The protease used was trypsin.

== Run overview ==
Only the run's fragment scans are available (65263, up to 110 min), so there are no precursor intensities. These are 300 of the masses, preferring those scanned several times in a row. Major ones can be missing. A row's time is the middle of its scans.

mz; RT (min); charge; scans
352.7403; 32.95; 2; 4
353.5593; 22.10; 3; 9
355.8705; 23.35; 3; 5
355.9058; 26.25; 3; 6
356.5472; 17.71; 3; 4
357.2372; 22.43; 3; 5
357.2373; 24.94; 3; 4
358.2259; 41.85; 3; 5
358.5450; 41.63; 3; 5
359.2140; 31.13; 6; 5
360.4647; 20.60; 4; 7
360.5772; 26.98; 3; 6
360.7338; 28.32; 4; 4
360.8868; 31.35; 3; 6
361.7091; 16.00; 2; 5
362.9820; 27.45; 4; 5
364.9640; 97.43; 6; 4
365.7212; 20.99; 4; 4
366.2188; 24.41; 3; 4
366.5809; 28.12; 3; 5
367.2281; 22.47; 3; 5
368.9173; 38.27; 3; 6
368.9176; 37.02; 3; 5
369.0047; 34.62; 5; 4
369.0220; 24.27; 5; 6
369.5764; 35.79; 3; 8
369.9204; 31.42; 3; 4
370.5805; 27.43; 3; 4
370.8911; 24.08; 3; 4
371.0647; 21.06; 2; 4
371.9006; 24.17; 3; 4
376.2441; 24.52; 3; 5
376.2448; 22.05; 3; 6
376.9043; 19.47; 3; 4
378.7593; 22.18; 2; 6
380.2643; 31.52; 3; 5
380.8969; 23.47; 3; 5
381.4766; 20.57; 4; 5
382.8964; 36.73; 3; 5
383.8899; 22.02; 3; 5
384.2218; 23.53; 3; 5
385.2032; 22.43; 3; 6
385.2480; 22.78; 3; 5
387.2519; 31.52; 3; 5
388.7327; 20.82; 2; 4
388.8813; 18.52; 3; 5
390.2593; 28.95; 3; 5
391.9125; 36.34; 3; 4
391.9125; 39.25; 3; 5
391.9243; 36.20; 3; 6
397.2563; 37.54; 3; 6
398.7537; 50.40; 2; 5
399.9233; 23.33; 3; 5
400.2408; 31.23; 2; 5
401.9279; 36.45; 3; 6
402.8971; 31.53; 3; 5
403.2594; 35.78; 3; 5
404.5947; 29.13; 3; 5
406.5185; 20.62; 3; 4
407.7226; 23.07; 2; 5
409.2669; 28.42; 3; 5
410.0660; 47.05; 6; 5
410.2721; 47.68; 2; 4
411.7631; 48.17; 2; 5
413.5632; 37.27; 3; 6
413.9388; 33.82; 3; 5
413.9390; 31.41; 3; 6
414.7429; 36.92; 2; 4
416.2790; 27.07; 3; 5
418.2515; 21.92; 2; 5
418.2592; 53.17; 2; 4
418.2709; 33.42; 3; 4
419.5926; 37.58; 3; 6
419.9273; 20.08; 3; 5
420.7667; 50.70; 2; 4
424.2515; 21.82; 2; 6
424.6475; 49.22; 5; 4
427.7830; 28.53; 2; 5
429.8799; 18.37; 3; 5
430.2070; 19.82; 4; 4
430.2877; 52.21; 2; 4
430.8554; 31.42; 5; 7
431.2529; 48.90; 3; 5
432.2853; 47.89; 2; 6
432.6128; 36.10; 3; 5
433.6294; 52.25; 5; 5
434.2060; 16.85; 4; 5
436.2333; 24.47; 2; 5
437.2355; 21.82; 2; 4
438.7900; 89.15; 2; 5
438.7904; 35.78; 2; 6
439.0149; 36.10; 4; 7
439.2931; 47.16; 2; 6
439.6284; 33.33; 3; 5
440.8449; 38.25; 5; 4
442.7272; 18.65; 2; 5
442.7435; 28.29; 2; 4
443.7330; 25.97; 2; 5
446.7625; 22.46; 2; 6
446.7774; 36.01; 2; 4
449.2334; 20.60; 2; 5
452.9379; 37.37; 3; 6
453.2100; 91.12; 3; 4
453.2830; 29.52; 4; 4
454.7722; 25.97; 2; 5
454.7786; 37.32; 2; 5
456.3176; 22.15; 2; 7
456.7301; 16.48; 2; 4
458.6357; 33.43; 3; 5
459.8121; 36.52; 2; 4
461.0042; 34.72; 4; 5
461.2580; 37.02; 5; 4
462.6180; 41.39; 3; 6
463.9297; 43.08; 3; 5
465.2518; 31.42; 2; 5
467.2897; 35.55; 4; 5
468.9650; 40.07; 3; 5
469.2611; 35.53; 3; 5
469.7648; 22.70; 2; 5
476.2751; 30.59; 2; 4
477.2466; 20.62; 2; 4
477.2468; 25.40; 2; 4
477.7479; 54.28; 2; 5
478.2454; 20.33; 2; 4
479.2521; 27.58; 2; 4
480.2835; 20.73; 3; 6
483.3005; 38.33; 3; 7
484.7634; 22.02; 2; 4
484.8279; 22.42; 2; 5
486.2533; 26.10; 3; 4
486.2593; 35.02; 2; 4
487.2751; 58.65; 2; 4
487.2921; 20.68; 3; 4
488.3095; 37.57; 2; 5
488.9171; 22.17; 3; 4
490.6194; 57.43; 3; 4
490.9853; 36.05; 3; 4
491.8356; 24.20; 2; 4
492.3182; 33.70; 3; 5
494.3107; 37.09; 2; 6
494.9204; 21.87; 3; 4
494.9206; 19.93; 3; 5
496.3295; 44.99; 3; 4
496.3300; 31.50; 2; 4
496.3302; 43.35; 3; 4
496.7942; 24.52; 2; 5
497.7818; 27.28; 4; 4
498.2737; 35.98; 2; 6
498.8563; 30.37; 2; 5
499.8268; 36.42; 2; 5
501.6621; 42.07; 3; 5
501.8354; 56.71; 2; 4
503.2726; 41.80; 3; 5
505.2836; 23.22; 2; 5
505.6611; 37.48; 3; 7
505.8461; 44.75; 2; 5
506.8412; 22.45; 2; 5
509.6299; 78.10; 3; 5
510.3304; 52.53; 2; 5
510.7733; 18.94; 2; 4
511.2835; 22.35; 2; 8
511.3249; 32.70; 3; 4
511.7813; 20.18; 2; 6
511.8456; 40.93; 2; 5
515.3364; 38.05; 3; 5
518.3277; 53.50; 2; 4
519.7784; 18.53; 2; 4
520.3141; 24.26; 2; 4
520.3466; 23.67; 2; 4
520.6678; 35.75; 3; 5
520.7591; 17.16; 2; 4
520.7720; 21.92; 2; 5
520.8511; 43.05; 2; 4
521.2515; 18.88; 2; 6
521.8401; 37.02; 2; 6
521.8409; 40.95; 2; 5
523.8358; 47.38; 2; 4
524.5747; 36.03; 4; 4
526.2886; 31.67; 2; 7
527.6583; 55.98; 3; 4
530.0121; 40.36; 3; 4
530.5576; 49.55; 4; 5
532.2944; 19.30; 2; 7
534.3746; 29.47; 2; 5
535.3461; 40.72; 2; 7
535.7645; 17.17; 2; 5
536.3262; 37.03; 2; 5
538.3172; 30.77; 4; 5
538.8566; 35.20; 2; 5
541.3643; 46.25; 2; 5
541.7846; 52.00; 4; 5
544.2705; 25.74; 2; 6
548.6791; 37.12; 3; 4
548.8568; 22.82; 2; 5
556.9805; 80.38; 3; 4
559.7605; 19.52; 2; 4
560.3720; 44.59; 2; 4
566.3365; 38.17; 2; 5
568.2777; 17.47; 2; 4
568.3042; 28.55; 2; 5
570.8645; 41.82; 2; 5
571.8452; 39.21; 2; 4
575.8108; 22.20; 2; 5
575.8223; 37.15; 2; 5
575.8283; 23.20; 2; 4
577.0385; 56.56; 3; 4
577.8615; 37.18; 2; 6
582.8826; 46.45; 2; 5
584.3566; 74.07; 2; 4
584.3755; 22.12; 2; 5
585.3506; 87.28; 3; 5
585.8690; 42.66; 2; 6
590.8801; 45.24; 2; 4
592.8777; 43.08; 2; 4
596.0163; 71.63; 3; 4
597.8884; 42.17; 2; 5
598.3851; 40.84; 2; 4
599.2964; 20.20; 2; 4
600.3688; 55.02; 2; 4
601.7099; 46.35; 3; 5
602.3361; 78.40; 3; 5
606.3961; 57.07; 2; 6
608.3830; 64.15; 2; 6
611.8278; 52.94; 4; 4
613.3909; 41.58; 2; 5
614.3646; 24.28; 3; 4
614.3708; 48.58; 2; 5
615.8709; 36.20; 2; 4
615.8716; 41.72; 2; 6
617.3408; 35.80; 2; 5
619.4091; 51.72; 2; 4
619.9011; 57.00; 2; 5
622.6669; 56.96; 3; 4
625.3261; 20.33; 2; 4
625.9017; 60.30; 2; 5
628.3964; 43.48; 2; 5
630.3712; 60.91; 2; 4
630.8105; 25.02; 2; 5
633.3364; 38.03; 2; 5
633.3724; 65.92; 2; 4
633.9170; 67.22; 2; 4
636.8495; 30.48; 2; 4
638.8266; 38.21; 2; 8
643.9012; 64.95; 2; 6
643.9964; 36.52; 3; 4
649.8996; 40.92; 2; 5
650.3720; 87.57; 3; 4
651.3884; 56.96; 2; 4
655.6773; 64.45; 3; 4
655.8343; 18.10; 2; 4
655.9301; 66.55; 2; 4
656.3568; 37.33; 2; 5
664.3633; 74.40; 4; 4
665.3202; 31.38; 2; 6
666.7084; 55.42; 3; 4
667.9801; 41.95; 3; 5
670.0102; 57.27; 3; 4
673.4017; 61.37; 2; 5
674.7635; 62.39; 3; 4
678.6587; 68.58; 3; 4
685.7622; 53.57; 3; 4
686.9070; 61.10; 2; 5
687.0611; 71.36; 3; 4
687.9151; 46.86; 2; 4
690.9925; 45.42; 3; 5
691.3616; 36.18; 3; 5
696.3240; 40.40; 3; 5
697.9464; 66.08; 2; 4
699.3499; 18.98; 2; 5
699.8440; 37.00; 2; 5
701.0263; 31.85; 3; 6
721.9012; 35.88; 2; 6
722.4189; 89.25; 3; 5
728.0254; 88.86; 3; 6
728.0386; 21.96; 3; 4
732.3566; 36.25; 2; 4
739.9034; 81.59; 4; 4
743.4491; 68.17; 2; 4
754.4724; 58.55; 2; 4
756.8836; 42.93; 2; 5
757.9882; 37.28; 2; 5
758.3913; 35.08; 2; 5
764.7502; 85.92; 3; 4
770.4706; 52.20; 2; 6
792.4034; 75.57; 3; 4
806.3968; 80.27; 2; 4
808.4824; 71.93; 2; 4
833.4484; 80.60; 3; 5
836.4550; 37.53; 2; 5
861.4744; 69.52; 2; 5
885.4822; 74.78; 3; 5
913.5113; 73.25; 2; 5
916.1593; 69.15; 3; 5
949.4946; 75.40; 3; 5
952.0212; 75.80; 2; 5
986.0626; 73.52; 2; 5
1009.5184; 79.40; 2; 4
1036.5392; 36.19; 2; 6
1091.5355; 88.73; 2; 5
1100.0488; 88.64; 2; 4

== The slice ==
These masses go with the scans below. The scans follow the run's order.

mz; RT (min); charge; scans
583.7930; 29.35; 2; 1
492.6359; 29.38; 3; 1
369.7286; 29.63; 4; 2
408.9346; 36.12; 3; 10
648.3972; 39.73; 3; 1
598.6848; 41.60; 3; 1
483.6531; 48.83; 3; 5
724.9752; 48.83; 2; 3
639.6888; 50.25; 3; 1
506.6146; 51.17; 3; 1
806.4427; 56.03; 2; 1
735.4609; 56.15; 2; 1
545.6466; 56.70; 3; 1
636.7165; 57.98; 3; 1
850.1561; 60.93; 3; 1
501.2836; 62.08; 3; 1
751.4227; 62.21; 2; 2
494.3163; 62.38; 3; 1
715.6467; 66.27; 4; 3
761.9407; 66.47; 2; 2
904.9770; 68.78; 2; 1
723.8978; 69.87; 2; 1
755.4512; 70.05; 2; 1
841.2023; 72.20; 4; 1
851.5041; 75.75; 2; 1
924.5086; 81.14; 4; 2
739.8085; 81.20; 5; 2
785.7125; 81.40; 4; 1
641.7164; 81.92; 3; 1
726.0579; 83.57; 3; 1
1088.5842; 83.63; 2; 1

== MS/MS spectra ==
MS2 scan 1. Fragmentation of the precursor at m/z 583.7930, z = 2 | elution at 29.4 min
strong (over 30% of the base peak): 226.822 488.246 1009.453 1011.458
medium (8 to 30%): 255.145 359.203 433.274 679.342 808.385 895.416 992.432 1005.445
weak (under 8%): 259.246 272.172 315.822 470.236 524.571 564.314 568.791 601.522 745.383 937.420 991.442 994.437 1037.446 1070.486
Best match: [TMTpro]-QMDESPR
Conf.: 99%
Peaks accounted for:
272.172  y2
359.203  y3
488.246  y4
433.274  b1
564.314  b2
679.342  b3
808.385  b4
895.416  b5
255.145  y2-NH3
470.236  y4-H2O

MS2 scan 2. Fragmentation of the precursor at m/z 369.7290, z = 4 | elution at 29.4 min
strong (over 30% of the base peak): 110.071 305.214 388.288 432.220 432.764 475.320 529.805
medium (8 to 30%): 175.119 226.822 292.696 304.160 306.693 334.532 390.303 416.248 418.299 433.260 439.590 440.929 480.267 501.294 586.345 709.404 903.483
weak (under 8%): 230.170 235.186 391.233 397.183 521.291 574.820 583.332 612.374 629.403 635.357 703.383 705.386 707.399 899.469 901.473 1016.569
Best match: [TMTpro]-LGHK[TMTpro]QER
Conf.: 99%
Peaks accounted for:
175.119  y1
304.160  y2
432.220  y3
432.764  y4^2
501.294  y5^2
334.532  y5^3
529.805  y6^2
418.299  b1
475.320  b2
612.374  b3
306.693  b3^2
521.291  y6-NH3^2
390.303  a1
110.071  H immonium
305.214  whole tag

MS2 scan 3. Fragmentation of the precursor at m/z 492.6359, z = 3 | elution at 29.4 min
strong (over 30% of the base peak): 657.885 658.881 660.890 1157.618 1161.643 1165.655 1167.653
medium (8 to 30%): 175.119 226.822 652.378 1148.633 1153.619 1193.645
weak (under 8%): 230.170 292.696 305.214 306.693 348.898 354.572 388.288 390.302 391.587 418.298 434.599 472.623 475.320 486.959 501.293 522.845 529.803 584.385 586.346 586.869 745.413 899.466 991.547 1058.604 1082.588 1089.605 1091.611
The same neutral mass as scan 2, at another charge and at about the same time. Recurring here: scan 2's b1, b2, b3^2, y1, y5^2 and y6^2.
Best match: [TMTpro]-LGHK[TMTpro]QER
Conf.: 90%
Peaks accounted for:
175.119  y1
501.293  y5^2
1058.604  y6
529.803  y6^2
418.298  b1
475.320  b2
306.693  b3^2
522.845  b4^2
586.869  b5^2
390.302  a1
584.385  a3
486.959  parent-NH3^3
305.214  whole tag

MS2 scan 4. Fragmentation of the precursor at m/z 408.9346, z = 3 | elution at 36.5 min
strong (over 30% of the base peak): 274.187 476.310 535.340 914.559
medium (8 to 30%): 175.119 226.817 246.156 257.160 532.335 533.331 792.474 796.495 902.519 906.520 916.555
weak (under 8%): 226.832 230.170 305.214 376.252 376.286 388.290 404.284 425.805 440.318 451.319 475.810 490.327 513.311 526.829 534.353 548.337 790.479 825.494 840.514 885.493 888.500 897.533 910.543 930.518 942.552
Best match: unassigned

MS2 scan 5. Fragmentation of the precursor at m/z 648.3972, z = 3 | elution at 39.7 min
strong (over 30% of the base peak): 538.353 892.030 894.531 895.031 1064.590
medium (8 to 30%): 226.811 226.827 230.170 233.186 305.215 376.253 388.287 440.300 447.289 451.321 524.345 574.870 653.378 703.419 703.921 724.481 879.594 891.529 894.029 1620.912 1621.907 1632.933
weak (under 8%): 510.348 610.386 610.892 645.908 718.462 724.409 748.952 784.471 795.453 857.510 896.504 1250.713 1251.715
Best match: [TMTpro]-AAK[TMTpro]PATAADSK[TMTpro]
Conf.: 99%
Peaks accounted for:
451.321  y1
538.353  y2
653.378  y3
724.409  y4
795.453  y5
896.504  y6
1064.590  y8
748.952  y9^2
784.471  y10^2
376.253  b1
447.289  b2
879.594  b3
440.300  b3^2
524.345  b5^2
574.870  b6^2
610.386  b7^2
645.908  b8^2
703.419  b9^2
305.215  whole tag
610.892  b7^2 iso1
703.921  b9^2 iso1

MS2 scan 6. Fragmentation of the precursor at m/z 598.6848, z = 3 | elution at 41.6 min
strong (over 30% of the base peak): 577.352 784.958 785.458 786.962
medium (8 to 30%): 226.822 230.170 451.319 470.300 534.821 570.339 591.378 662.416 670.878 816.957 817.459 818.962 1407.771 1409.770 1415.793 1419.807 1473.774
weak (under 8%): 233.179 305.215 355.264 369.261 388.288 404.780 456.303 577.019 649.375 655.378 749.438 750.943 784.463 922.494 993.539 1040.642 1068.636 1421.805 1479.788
Best match: [TMTpro]-K[TMTpro]AMEAGM[Oxidation]K[TMTpro]
Conf.: 90%
Peaks accounted for:
451.319  y1
655.378  y3
369.261  b1^2
404.780  b2^2
470.300  b3^2
1068.636  b4
534.821  b4^2
570.339  b5^2
591.378  y3-CH4SO
662.416  y4-CH4SO
922.494  y6-CH4SO
993.539  y7-CH4SO
1040.642  a4
577.352  parent-CH4SO^3
305.215  whole tag

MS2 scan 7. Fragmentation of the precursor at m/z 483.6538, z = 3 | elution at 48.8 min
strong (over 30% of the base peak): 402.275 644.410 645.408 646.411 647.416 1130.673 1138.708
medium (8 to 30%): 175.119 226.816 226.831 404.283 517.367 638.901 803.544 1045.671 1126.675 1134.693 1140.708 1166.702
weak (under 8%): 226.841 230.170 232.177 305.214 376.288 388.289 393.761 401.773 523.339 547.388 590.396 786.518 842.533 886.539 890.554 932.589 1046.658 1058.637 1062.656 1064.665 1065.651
Best match: [TMTpro]-VIEPVK[TMTpro]R
Conf.: 99%
Peaks accounted for:
175.119  y1
803.544  y4
402.275  y4^2
932.589  y5
1045.671  y6
523.339  y6^2
404.283  b1
517.367  b2
646.411  b3
842.533  b5
590.396  y2-NH3
786.518  y4-NH3
393.761  y4-NH3^2
376.288  a1
305.214  whole tag

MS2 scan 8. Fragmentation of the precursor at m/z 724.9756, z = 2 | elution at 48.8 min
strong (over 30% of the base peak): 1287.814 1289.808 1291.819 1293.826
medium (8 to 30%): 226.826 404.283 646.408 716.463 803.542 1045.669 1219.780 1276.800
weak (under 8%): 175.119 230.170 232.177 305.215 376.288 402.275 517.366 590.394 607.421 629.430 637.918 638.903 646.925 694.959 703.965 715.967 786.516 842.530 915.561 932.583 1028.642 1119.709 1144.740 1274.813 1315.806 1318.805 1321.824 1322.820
Same neutral mass as scan 7, at another charge and at about the same time. Recurring here: that scan's b2, b3, b5, y1, y4, y4^2, y5 and y6.
Best match: [TMTpro]-VIEPVK[TMTpro]R
Conf.: 99%
Peaks accounted for:
175.119  y1
607.421  y2
803.542  y4
402.275  y4^2
932.583  y5
1045.669  y6
404.283  b1
517.366  b2
646.408  b3
842.530  b5
637.918  b6^2
590.394  y2-NH3
786.516  y4-NH3
915.561  y5-NH3
1028.642  y6-NH3
376.288  a1
715.967  parent-H2O^2
716.463  parent-NH3^2
629.430  internal PVK[TMTpro]
305.215  whole tag

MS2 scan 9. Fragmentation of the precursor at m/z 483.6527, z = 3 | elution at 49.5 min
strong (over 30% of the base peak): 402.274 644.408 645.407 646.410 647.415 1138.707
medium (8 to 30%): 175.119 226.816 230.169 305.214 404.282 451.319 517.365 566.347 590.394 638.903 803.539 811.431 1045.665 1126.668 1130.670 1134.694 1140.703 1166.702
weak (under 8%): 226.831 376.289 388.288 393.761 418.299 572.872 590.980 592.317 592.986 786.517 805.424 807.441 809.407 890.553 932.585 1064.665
The same neutral mass as scan 8, in a different charge state. Shared peaks include scan 8's b1, b2, b3, y1, y4, y4^2, y5 and y6.
Best match: [TMTpro]-VIEPVK[TMTpro]R
Conf.: 98%
Peaks accounted for:
175.119  y1
803.539  y4
402.274  y4^2
932.585  y5
1045.665  y6
404.282  b1
517.365  b2
646.410  b3
590.394  y2-NH3
786.517  y4-NH3
393.761  y4-NH3^2
376.289  a1
305.214  whole tag

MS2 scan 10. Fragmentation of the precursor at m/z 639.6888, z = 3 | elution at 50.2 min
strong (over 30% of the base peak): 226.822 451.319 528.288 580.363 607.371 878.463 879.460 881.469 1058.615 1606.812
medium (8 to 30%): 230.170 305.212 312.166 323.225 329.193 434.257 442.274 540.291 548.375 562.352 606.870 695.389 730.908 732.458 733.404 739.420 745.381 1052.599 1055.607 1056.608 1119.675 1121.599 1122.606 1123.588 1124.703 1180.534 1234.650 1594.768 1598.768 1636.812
Best match: [TMTpro]-K[TMTpro]TGMTFDAQPGR
Conf.: 90%
Peaks accounted for:
329.193  y3
528.288  y5
1180.534  y11
695.389  b7^2
730.908  b8^2
312.166  y3-NH3
305.212  whole tag

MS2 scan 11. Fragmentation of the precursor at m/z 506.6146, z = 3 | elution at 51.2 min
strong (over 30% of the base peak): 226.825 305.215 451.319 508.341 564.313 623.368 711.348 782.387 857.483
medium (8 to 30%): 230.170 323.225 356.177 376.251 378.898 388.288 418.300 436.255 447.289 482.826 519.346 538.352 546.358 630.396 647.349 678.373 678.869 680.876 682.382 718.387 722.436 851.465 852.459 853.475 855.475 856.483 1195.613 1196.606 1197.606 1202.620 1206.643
Best match: [TMTpro]-MAGM[Oxidation]AIDGK[TMTpro]
Conf.: 99%
Peaks accounted for:
451.319  y1
508.341  y2
623.368  y3
436.255  b1
564.313  b3
711.348  b4
782.387  b5
647.349  b4-CH4SO
718.387  b5-CH4SO
305.215  whole tag

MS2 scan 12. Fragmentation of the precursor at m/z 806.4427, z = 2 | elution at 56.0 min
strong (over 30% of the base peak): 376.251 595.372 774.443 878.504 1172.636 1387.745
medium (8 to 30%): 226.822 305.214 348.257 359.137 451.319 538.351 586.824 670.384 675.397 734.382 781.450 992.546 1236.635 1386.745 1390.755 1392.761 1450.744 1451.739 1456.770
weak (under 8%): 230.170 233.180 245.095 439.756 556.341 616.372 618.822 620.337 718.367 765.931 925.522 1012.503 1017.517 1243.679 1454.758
Best match: [TMTpro]-APM[Oxidation]NPWGSK[TMTpro]
Conf.: 99%
Peaks accounted for:
451.319  y1
538.351  y2
595.372  y3
781.450  y4
878.504  y5
439.756  y5^2
992.546  y6
1236.635  y8
618.822  y8^2
376.251  b1
620.337  b3
734.382  b4
1017.517  b6
1172.636  y8-CH4SO
586.824  y8-CH4SO^2
556.341  b3-CH4SO
670.384  b4-CH4SO
348.257  a1
774.443  parent-CH4SO^2
245.095  internal PM[Oxidation]
359.137  internal PM[Oxidation]N
305.214  whole tag

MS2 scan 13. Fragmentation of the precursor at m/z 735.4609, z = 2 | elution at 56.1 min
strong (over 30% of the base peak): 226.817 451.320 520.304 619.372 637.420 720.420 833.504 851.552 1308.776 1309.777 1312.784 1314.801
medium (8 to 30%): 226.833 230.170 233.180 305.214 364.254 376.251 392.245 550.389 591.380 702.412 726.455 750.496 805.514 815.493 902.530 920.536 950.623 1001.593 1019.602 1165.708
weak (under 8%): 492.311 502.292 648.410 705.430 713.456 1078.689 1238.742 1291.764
Best match: [TMTpro]-SQVTISVK[TMTpro]
Conf.: 99%
Peaks accounted for:
451.320  y1
550.389  y2
637.420  y3
750.496  y4
851.552  y5
950.623  y6
392.245  b1
520.304  b2
619.372  b3
720.420  b4
833.504  b5
920.536  b6
1019.602  b7
502.292  b2-H2O
702.412  b4-H2O
815.493  b5-H2O
902.530  b6-H2O
1001.593  b7-H2O
364.254  a1
492.311  a2
591.380  a3
805.514  a5
726.455  parent-H2O^2
305.214  whole tag

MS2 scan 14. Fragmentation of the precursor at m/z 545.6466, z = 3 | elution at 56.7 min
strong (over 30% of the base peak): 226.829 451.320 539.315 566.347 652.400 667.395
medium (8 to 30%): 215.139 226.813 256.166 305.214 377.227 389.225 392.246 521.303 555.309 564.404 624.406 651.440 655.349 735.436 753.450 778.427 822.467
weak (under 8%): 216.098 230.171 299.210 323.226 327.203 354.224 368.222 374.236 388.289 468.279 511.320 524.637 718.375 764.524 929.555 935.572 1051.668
Best match: [TMTpro]-SFITSQTDK[TMTpro]
Conf.: 99%
Peaks accounted for:
451.320  y1
566.347  y2
667.395  y3
392.246  b1
539.315  b2
652.400  b3
753.450  b4
778.427  y4-NH3
389.225  y4-H2O^2
521.303  b2-H2O
735.436  b4-H2O
822.467  b5-H2O
511.320  a2
624.406  a3
215.139  internal IT
216.098  internal SQ
305.214  whole tag

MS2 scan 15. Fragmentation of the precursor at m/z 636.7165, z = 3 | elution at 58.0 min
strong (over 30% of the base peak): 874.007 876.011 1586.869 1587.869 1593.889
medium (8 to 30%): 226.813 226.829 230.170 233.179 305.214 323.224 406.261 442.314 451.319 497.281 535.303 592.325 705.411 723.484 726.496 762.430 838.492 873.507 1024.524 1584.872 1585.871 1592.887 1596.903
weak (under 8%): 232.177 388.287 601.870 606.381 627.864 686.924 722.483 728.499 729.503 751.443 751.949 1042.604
Best match: [TMTpro]-TEGLGFDK[TMTpro]K[TMTpro] picked at isotope +1
Conf.: 99%
Peaks accounted for:
451.319  y1
442.314  y2^2
601.870  y5^2
686.924  y7^2
751.443  y8^2
406.261  b1
535.303  b2
592.325  b3
705.411  b4
762.430  b5
1024.524  b7
305.214  whole tag
751.949  y8^2 iso1

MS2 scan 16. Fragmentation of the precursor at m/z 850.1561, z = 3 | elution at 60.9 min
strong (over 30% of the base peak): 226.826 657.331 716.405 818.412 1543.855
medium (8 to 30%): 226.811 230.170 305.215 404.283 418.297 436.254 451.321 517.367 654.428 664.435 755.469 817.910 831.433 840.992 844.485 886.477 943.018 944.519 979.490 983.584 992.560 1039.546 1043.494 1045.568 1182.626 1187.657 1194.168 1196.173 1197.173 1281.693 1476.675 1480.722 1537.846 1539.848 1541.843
Best match: [TMTpro]-VQGFSTDEK[TMTpro]GNIVNK[TMTpro]
Conf.: 90%
Peaks accounted for:
451.321  y1
664.435  y3
755.469  y8^2
404.283  b1
1039.546  b7
886.477  b11^2
943.018  b12^2
992.560  b13^2
844.485  parent-NH3^3
305.215  whole tag

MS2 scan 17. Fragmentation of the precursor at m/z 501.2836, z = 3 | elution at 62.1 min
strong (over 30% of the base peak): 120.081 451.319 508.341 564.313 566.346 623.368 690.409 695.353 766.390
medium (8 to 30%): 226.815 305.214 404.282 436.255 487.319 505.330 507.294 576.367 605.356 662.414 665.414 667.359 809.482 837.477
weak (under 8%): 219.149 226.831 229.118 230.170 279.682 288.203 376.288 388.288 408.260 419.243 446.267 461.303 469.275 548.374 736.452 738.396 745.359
Against scan 11, the neutral mass is about 15.99 Da lighter. The peaks in common include scan 11's b1, b3, y1, y2 and y3. Shifted by that mass: scan 11's b4 to 695.353, b5 to 766.390.
Best match: [TMTpro]-MAGMAIDGK[TMTpro]
Conf.: 99%
Peaks accounted for:
451.319  y1
508.341  y2
623.368  y3
736.452  y4
436.255  b1
507.294  b2
564.313  b3
695.353  b4
766.390  b5
605.356  y3-H2O
408.260  a1
667.359  a4
738.396  a5
229.118  internal ID
305.214  whole tag
Looks chimeric with: [TMTpro]-VTANFVDK[TMTpro] (3+, m/z 501.30): b2 505.330, y2 566.346, b3 576.367, y3 665.414, b4 690.409, b5 837.477

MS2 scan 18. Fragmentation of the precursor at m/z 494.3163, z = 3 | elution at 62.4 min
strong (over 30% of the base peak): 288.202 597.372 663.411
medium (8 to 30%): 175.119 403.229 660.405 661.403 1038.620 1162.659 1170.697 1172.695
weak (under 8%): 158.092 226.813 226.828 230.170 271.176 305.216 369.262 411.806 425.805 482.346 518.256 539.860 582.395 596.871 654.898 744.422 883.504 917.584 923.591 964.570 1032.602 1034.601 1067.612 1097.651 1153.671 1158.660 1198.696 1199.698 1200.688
Best match: [TMTpro]-K[TMTpro]ILDDLR
Conf.: 99%
Peaks accounted for:
175.119  y1
288.202  y2
403.229  y3
518.256  y4
744.422  y6
369.262  b1^2
425.805  b2^2
482.346  b3^2
539.860  b4^2
597.372  b5^2
158.092  y1-NH3
271.176  y2-NH3
305.216  whole tag

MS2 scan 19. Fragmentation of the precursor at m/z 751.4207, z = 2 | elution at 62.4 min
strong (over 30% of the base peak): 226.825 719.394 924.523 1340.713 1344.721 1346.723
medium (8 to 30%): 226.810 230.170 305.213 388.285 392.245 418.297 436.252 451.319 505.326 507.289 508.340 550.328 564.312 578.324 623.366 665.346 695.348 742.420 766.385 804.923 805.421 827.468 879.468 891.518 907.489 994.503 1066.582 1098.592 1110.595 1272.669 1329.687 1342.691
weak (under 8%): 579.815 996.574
Same neutral mass as scan 17, in a different charge state and at about the same time. Shared peaks include that scan's b1, b2, b3, b4, b5, y1, y2 and y3.
Best match: [TMTpro]-MAGMAIDGK[TMTpro]
Conf.: 99%
Peaks accounted for:
451.319  y1
508.340  y2
623.366  y3
1066.582  y8
436.252  b1
507.289  b2
564.312  b3
695.348  b4
766.385  b5
879.468  b6
994.503  b7
742.420  parent-H2O^2
305.213  whole tag

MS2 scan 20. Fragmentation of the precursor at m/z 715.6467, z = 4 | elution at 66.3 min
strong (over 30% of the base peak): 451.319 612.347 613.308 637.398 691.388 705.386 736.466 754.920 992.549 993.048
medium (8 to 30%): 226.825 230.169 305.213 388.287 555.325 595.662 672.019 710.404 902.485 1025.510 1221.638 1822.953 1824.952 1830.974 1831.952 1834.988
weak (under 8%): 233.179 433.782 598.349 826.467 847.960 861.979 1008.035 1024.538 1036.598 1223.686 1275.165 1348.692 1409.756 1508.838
Best match: [TMTpro]-ITVLDNDGNRK[TMTpro]PISN[Deamidated]GAFYR
Conf.: 30%
Peaks accounted for:
613.308  y5
1025.510  y9
595.662  y13^3
672.019  y15^3
1221.638  y19^2
305.213  whole tag

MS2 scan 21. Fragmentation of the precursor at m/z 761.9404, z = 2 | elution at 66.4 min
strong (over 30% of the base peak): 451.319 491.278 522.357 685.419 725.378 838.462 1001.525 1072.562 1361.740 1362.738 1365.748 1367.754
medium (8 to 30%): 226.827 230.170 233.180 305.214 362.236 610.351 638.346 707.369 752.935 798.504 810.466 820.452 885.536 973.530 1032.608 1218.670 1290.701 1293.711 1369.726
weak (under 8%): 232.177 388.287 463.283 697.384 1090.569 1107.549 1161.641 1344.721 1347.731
Best match: [TMTpro]-GEFSIYAK[TMTpro]
Conf.: 99%
Peaks accounted for:
451.319  y1
522.357  y2
685.419  y3
798.504  y4
885.536  y5
1032.608  y6
1161.641  y7
362.236  b1
491.278  b2
638.346  b3
725.378  b4
838.462  b5
1001.525  b6
1072.562  b7
707.369  b4-H2O
820.452  b5-H2O
463.283  a2
610.351  a3
697.384  a4
810.466  a5
973.530  a6
752.935  parent-H2O^2
305.214  whole tag

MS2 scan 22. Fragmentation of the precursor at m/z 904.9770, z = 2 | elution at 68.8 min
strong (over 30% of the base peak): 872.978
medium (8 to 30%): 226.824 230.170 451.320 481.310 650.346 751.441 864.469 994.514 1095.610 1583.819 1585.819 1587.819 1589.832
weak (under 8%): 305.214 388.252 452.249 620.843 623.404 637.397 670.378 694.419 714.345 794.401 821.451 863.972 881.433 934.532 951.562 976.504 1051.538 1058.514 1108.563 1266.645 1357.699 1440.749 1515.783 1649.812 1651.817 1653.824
Best match: [TMTpro]-M[Oxidation]FDGSSIGGWK[TMTpro]
Conf.: 99%
Peaks accounted for:
451.320  y1
637.397  y2
694.419  y3
751.441  y4
951.562  y6
1095.610  y8
1357.699  y10
452.249  b1
714.345  b3
1058.514  b7
934.532  y6-NH3
650.346  b3-CH4SO
794.401  b5-CH4SO
881.433  b6-CH4SO
994.514  b7-CH4SO
1051.538  b8-CH4SO
1108.563  b9-CH4SO
872.978  parent-CH4SO^2
305.214  whole tag

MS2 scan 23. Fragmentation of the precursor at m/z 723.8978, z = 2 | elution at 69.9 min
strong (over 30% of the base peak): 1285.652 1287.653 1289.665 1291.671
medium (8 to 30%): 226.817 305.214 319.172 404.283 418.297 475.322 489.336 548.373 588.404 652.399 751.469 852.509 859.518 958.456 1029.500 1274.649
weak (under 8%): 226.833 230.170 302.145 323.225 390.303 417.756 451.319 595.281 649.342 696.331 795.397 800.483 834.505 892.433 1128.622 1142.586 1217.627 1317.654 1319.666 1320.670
Best match: [TMTpro]-LAYVTFESGR
Conf.: 99%
Peaks accounted for:
319.172  y3
595.281  y5
696.331  y6
795.397  y7
958.456  y8
1029.500  y9
418.297  b1
489.336  b2
652.399  b3
751.469  b4
852.509  b5
1128.622  b7
302.145  y3-NH3
834.505  b5-H2O
390.303  a1
305.214  whole tag

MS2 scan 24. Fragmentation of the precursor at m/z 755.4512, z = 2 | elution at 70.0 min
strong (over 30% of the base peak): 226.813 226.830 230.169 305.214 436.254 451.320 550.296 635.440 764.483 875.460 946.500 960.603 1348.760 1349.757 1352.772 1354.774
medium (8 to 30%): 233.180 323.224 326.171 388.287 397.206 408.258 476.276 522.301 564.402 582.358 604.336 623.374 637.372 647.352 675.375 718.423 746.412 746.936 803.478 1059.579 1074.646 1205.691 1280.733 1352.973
Best match: [TMTpro]-MNPVEALK[TMTpro]
Conf.: 99%
Peaks accounted for:
451.320  y1
564.402  y2
635.440  y3
764.483  y4
960.603  y6
1074.646  y7
436.254  b1
550.296  b2
647.352  b3
746.412  b4
875.460  b5
946.500  b6
1059.579  b7
408.258  a1
522.301  a2
718.423  a4
746.936  parent-NH3^2
326.171  internal PVE
397.206  internal PVEA
305.214  whole tag

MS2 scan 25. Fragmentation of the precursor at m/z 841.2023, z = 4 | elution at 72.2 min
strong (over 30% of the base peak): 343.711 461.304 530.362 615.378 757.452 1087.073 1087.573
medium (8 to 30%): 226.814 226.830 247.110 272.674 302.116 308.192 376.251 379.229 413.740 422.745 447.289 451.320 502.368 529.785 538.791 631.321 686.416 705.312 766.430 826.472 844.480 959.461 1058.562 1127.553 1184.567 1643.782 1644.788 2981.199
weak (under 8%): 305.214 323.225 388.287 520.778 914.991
Best match: [TMTpro]-AAPAAASMTIPK[TMTpro]PAYQGPAGAAEERVPM
Conf.: 90%
Peaks accounted for:
247.110  y2
631.321  y5
959.461  y9
1127.553  y11
1184.567  y12
1643.782  y16
1087.073  y18^2
376.251  b1
447.289  b2
615.378  b4
686.416  b5
757.452  b6
844.480  b7
826.472  b7-H2O
1058.562  b9-H2O
305.214  whole tag
1087.573  y18^2 iso1
1644.788  y16 iso1

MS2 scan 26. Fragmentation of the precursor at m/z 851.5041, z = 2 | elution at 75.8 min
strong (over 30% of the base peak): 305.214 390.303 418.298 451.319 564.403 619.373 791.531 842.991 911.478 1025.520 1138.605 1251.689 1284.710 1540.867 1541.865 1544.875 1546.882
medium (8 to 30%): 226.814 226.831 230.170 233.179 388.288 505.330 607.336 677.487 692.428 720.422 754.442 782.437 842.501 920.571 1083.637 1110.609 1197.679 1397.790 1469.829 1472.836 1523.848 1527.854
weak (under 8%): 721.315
Best match: [TMTpro]-ISNYENLLK[TMTpro]
Conf.: 99%
Peaks accounted for:
451.319  y1
564.403  y2
677.487  y3
791.531  y4
920.571  y5
1083.637  y6
1197.679  y7
1284.710  y8
418.298  b1
505.330  b2
619.373  b3
782.437  b4
911.478  b5
1025.520  b6
1138.605  b7
1251.689  b8
390.303  a1
754.442  a4
1110.609  a7
842.501  parent-H2O^2
842.991  parent-NH3^2
305.214  whole tag

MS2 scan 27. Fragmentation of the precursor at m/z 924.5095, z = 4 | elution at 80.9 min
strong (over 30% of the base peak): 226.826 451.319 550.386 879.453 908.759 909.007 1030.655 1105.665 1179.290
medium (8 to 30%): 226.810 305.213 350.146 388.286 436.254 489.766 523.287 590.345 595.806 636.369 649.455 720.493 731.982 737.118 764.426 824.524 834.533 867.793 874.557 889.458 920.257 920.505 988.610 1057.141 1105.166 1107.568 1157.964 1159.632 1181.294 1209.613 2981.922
Best match: [TMTpro]-MSLQDVETM[Oxidation]MPHDLVNAK[TMTpro]PVNAVVK[TMTpro]
Conf.: 50%
Other contenders: [TMTpro]-MSLQDVETMM[Oxidation]PHDLVNAK[TMTpro]PVNAVVK[TMTpro] - 50%
These differ only in where the modification sits.
Fragments explained for the first candidate:
451.319  y1
550.386  y2
649.455  y3
720.493  y4
834.533  y5
1030.655  y7
731.982  y8^2
824.524  y10^2
1105.166  y15^2
737.118  y15^3
436.254  b1
523.287  b2
636.369  b3
764.426  b4
879.453  b5
1107.568  b7
920.257  parent-NH3^4
350.146  internal PHD
305.213  whole tag
920.505  parent-NH3^4 iso1
1105.665  y15^2 iso1

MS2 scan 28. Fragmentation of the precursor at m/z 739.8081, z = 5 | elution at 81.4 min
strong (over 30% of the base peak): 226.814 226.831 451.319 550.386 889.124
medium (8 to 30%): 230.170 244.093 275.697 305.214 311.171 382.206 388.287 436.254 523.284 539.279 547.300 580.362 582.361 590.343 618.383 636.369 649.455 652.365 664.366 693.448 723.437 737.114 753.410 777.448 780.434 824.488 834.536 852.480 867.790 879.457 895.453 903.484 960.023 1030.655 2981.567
Best match: [TMTpro]-MSLQDVETM[Oxidation]MPHDLVNAK[TMTpro]PVNAVVK[TMTpro]
Conf.: 45%
Other contenders: [TMTpro]-MSLQDVETMM[Oxidation]PHDLVNAK[TMTpro]PVNAVVK[TMTpro] - 40%
These differ only in where the modification sits.
Fragments explained for the first candidate:
451.319  y1
550.386  y2
275.697  y2^2
649.455  y3
834.536  y5
1030.655  y7
737.114  y15^3
436.254  b1
523.284  b2
636.369  b3
879.457  b5
889.124  b18^3
244.093  internal QD
311.171  internal PVN
382.206  internal PVNA
305.214  whole tag

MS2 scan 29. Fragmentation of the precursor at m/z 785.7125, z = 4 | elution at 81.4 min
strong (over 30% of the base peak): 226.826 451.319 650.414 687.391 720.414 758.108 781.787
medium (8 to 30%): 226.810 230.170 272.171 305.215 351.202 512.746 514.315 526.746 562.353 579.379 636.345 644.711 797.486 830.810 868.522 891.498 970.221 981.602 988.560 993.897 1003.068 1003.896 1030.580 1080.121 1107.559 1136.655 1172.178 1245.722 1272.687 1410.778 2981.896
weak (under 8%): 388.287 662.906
Best match: [TMTpro]-LRPIAGDEDVQK[TMTpro]EVLAFAQK[TMTpro]
Conf.: 90%
Peaks accounted for:
451.319  y1
579.379  y2
650.414  y3
797.486  y4
868.522  y5
981.602  y6
514.315  b7^2
636.345  b9^2
1030.580  b13^2
687.391  b13^3
1080.121  b14^2
720.414  b14^3
1136.655  b15^2
758.108  b15^3
1172.178  b16^2
781.787  b16^3
1245.722  b17^2
830.810  b17^3
562.353  y2-NH3
305.215  whole tag

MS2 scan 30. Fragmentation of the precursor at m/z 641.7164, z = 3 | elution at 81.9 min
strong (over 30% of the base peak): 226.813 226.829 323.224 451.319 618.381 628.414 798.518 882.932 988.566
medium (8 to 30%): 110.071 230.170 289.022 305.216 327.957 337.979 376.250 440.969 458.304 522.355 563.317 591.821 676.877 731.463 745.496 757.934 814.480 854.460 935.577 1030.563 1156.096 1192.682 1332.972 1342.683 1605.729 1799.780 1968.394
Best match: [TMTpro]-AIELAADHGIGLVALR
Conf.: 99%
Peaks accounted for:
458.304  y4
628.414  y6
798.518  y8
935.577  y9
1192.682  y12
376.250  b1
618.381  b3
731.463  b4
988.566  b7
563.317  b8^2
591.821  b9^2
676.877  b11^2
110.071  H immonium
305.216  whole tag

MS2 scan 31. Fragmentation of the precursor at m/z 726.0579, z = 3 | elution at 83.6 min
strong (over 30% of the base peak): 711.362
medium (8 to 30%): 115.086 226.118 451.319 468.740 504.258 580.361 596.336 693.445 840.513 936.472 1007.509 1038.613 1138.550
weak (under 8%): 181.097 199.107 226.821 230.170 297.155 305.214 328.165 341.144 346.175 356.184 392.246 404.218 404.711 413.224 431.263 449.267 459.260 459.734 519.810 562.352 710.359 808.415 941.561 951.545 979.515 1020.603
Best match: [TMTpro]-SGFDPQAMPTFLEK[TMTpro]
Conf.: 99%
Peaks accounted for:
451.319  y1
580.361  y2
693.445  y3
840.513  y4
941.561  y5
1038.613  y6
519.810  y6^2
392.246  b1
449.267  b2
596.336  b3
711.362  b4
808.415  b5
936.472  b6
1007.509  b7
1138.550  b8
562.352  y2-H2O
1020.603  y6-H2O
979.515  a7
181.097  internal PT-H2O
199.107  internal PT
226.118  internal PQ
297.155  internal PQA
328.165  internal PTF-H2O
341.144  internal DPQ
346.175  internal PTF
459.260  internal PTFL
305.214  whole tag

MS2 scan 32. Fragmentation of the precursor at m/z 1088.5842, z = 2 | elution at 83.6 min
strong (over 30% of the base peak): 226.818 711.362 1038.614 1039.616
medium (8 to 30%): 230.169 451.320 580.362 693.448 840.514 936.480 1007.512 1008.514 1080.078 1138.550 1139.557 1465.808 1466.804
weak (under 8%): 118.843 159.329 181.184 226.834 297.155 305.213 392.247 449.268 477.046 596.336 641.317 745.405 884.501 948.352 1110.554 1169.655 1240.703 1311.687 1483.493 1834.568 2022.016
Same neutral mass as scan 31, at another charge and at about the same time. Shared peaks include scan 31's b6, b7, b8, y1, y2, y3, y4 and y6.
Best match: [TMTpro]-SGFDPQAMPTFLEK[TMTpro]
Conf.: 99%
Peaks accounted for:
451.320  y1
580.362  y2
693.448  y3
840.514  y4
1038.614  y6
1169.655  y7
1240.703  y8
1465.808  y10
392.247  b1
449.268  b2
596.336  b3
711.362  b4
936.480  b6
1007.512  b7
1138.550  b8
1110.554  a8
1080.078  parent-NH3^2
297.155  internal PQA
305.213  whole tag
1008.514  b7 iso1
1039.616  y6 iso1
1466.804  y10 iso1

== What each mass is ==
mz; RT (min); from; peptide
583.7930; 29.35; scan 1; [TMTpro]-QMDESPR
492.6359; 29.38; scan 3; [TMTpro]-LGHK[TMTpro]QER
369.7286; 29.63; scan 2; [TMTpro]-LGHK[TMTpro]QER
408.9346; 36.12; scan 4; unlabelled
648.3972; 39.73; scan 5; [TMTpro]-AAK[TMTpro]PATAADSK[TMTpro]
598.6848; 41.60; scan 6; [TMTpro]-K[TMTpro]AMEAGM[Oxidation]K[TMTpro]
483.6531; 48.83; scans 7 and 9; [TMTpro]-VIEPVK[TMTpro]R
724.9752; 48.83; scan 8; [TMTpro]-VIEPVK[TMTpro]R
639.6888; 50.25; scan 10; [TMTpro]-K[TMTpro]TGMTFDAQPGR
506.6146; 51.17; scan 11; [TMTpro]-MAGM[Oxidation]AIDGK[TMTpro]
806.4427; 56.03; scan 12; [TMTpro]-APM[Oxidation]NPWGSK[TMTpro]
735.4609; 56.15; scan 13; [TMTpro]-SQVTISVK[TMTpro]
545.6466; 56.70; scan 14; [TMTpro]-SFITSQTDK[TMTpro]
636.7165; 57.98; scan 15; [TMTpro]-TEGLGFDK[TMTpro]K[TMTpro] picked at isotope +1
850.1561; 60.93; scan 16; [TMTpro]-VQGFSTDEK[TMTpro]GNIVNK[TMTpro]
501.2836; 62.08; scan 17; [TMTpro]-MAGMAIDGK[TMTpro]
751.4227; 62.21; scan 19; [TMTpro]-MAGMAIDGK[TMTpro]
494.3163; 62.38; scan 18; [TMTpro]-K[TMTpro]ILDDLR
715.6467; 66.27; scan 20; [TMTpro]-ITVLDNDGNRK[TMTpro]PISN[Deamidated]GAFYR (only a guess)
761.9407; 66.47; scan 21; [TMTpro]-GEFSIYAK[TMTpro]
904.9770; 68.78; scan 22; [TMTpro]-M[Oxidation]FDGSSIGGWK[TMTpro]
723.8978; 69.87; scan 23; [TMTpro]-LAYVTFESGR
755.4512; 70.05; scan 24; [TMTpro]-MNPVEALK[TMTpro]
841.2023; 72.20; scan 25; [TMTpro]-AAPAAASMTIPK[TMTpro]PAYQGPAGAAEERVPM
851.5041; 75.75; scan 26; [TMTpro]-ISNYENLLK[TMTpro]
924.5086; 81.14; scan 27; [TMTpro]-MSLQDVETM[Oxidation]MPHDLVNAK[TMTpro]PVNAVVK[TMTpro] (site uncertain)
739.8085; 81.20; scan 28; [TMTpro]-MSLQDVETM[Oxidation]MPHDLVNAK[TMTpro]PVNAVVK[TMTpro] (site uncertain)
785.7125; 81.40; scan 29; [TMTpro]-LRPIAGDEDVQK[TMTpro]EVLAFAQK[TMTpro]
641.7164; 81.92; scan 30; [TMTpro]-AIELAADHGIGLVALR
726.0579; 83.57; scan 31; [TMTpro]-SGFDPQAMPTFLEK[TMTpro]
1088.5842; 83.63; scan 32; [TMTpro]-SGFDPQAMPTFLEK[TMTpro]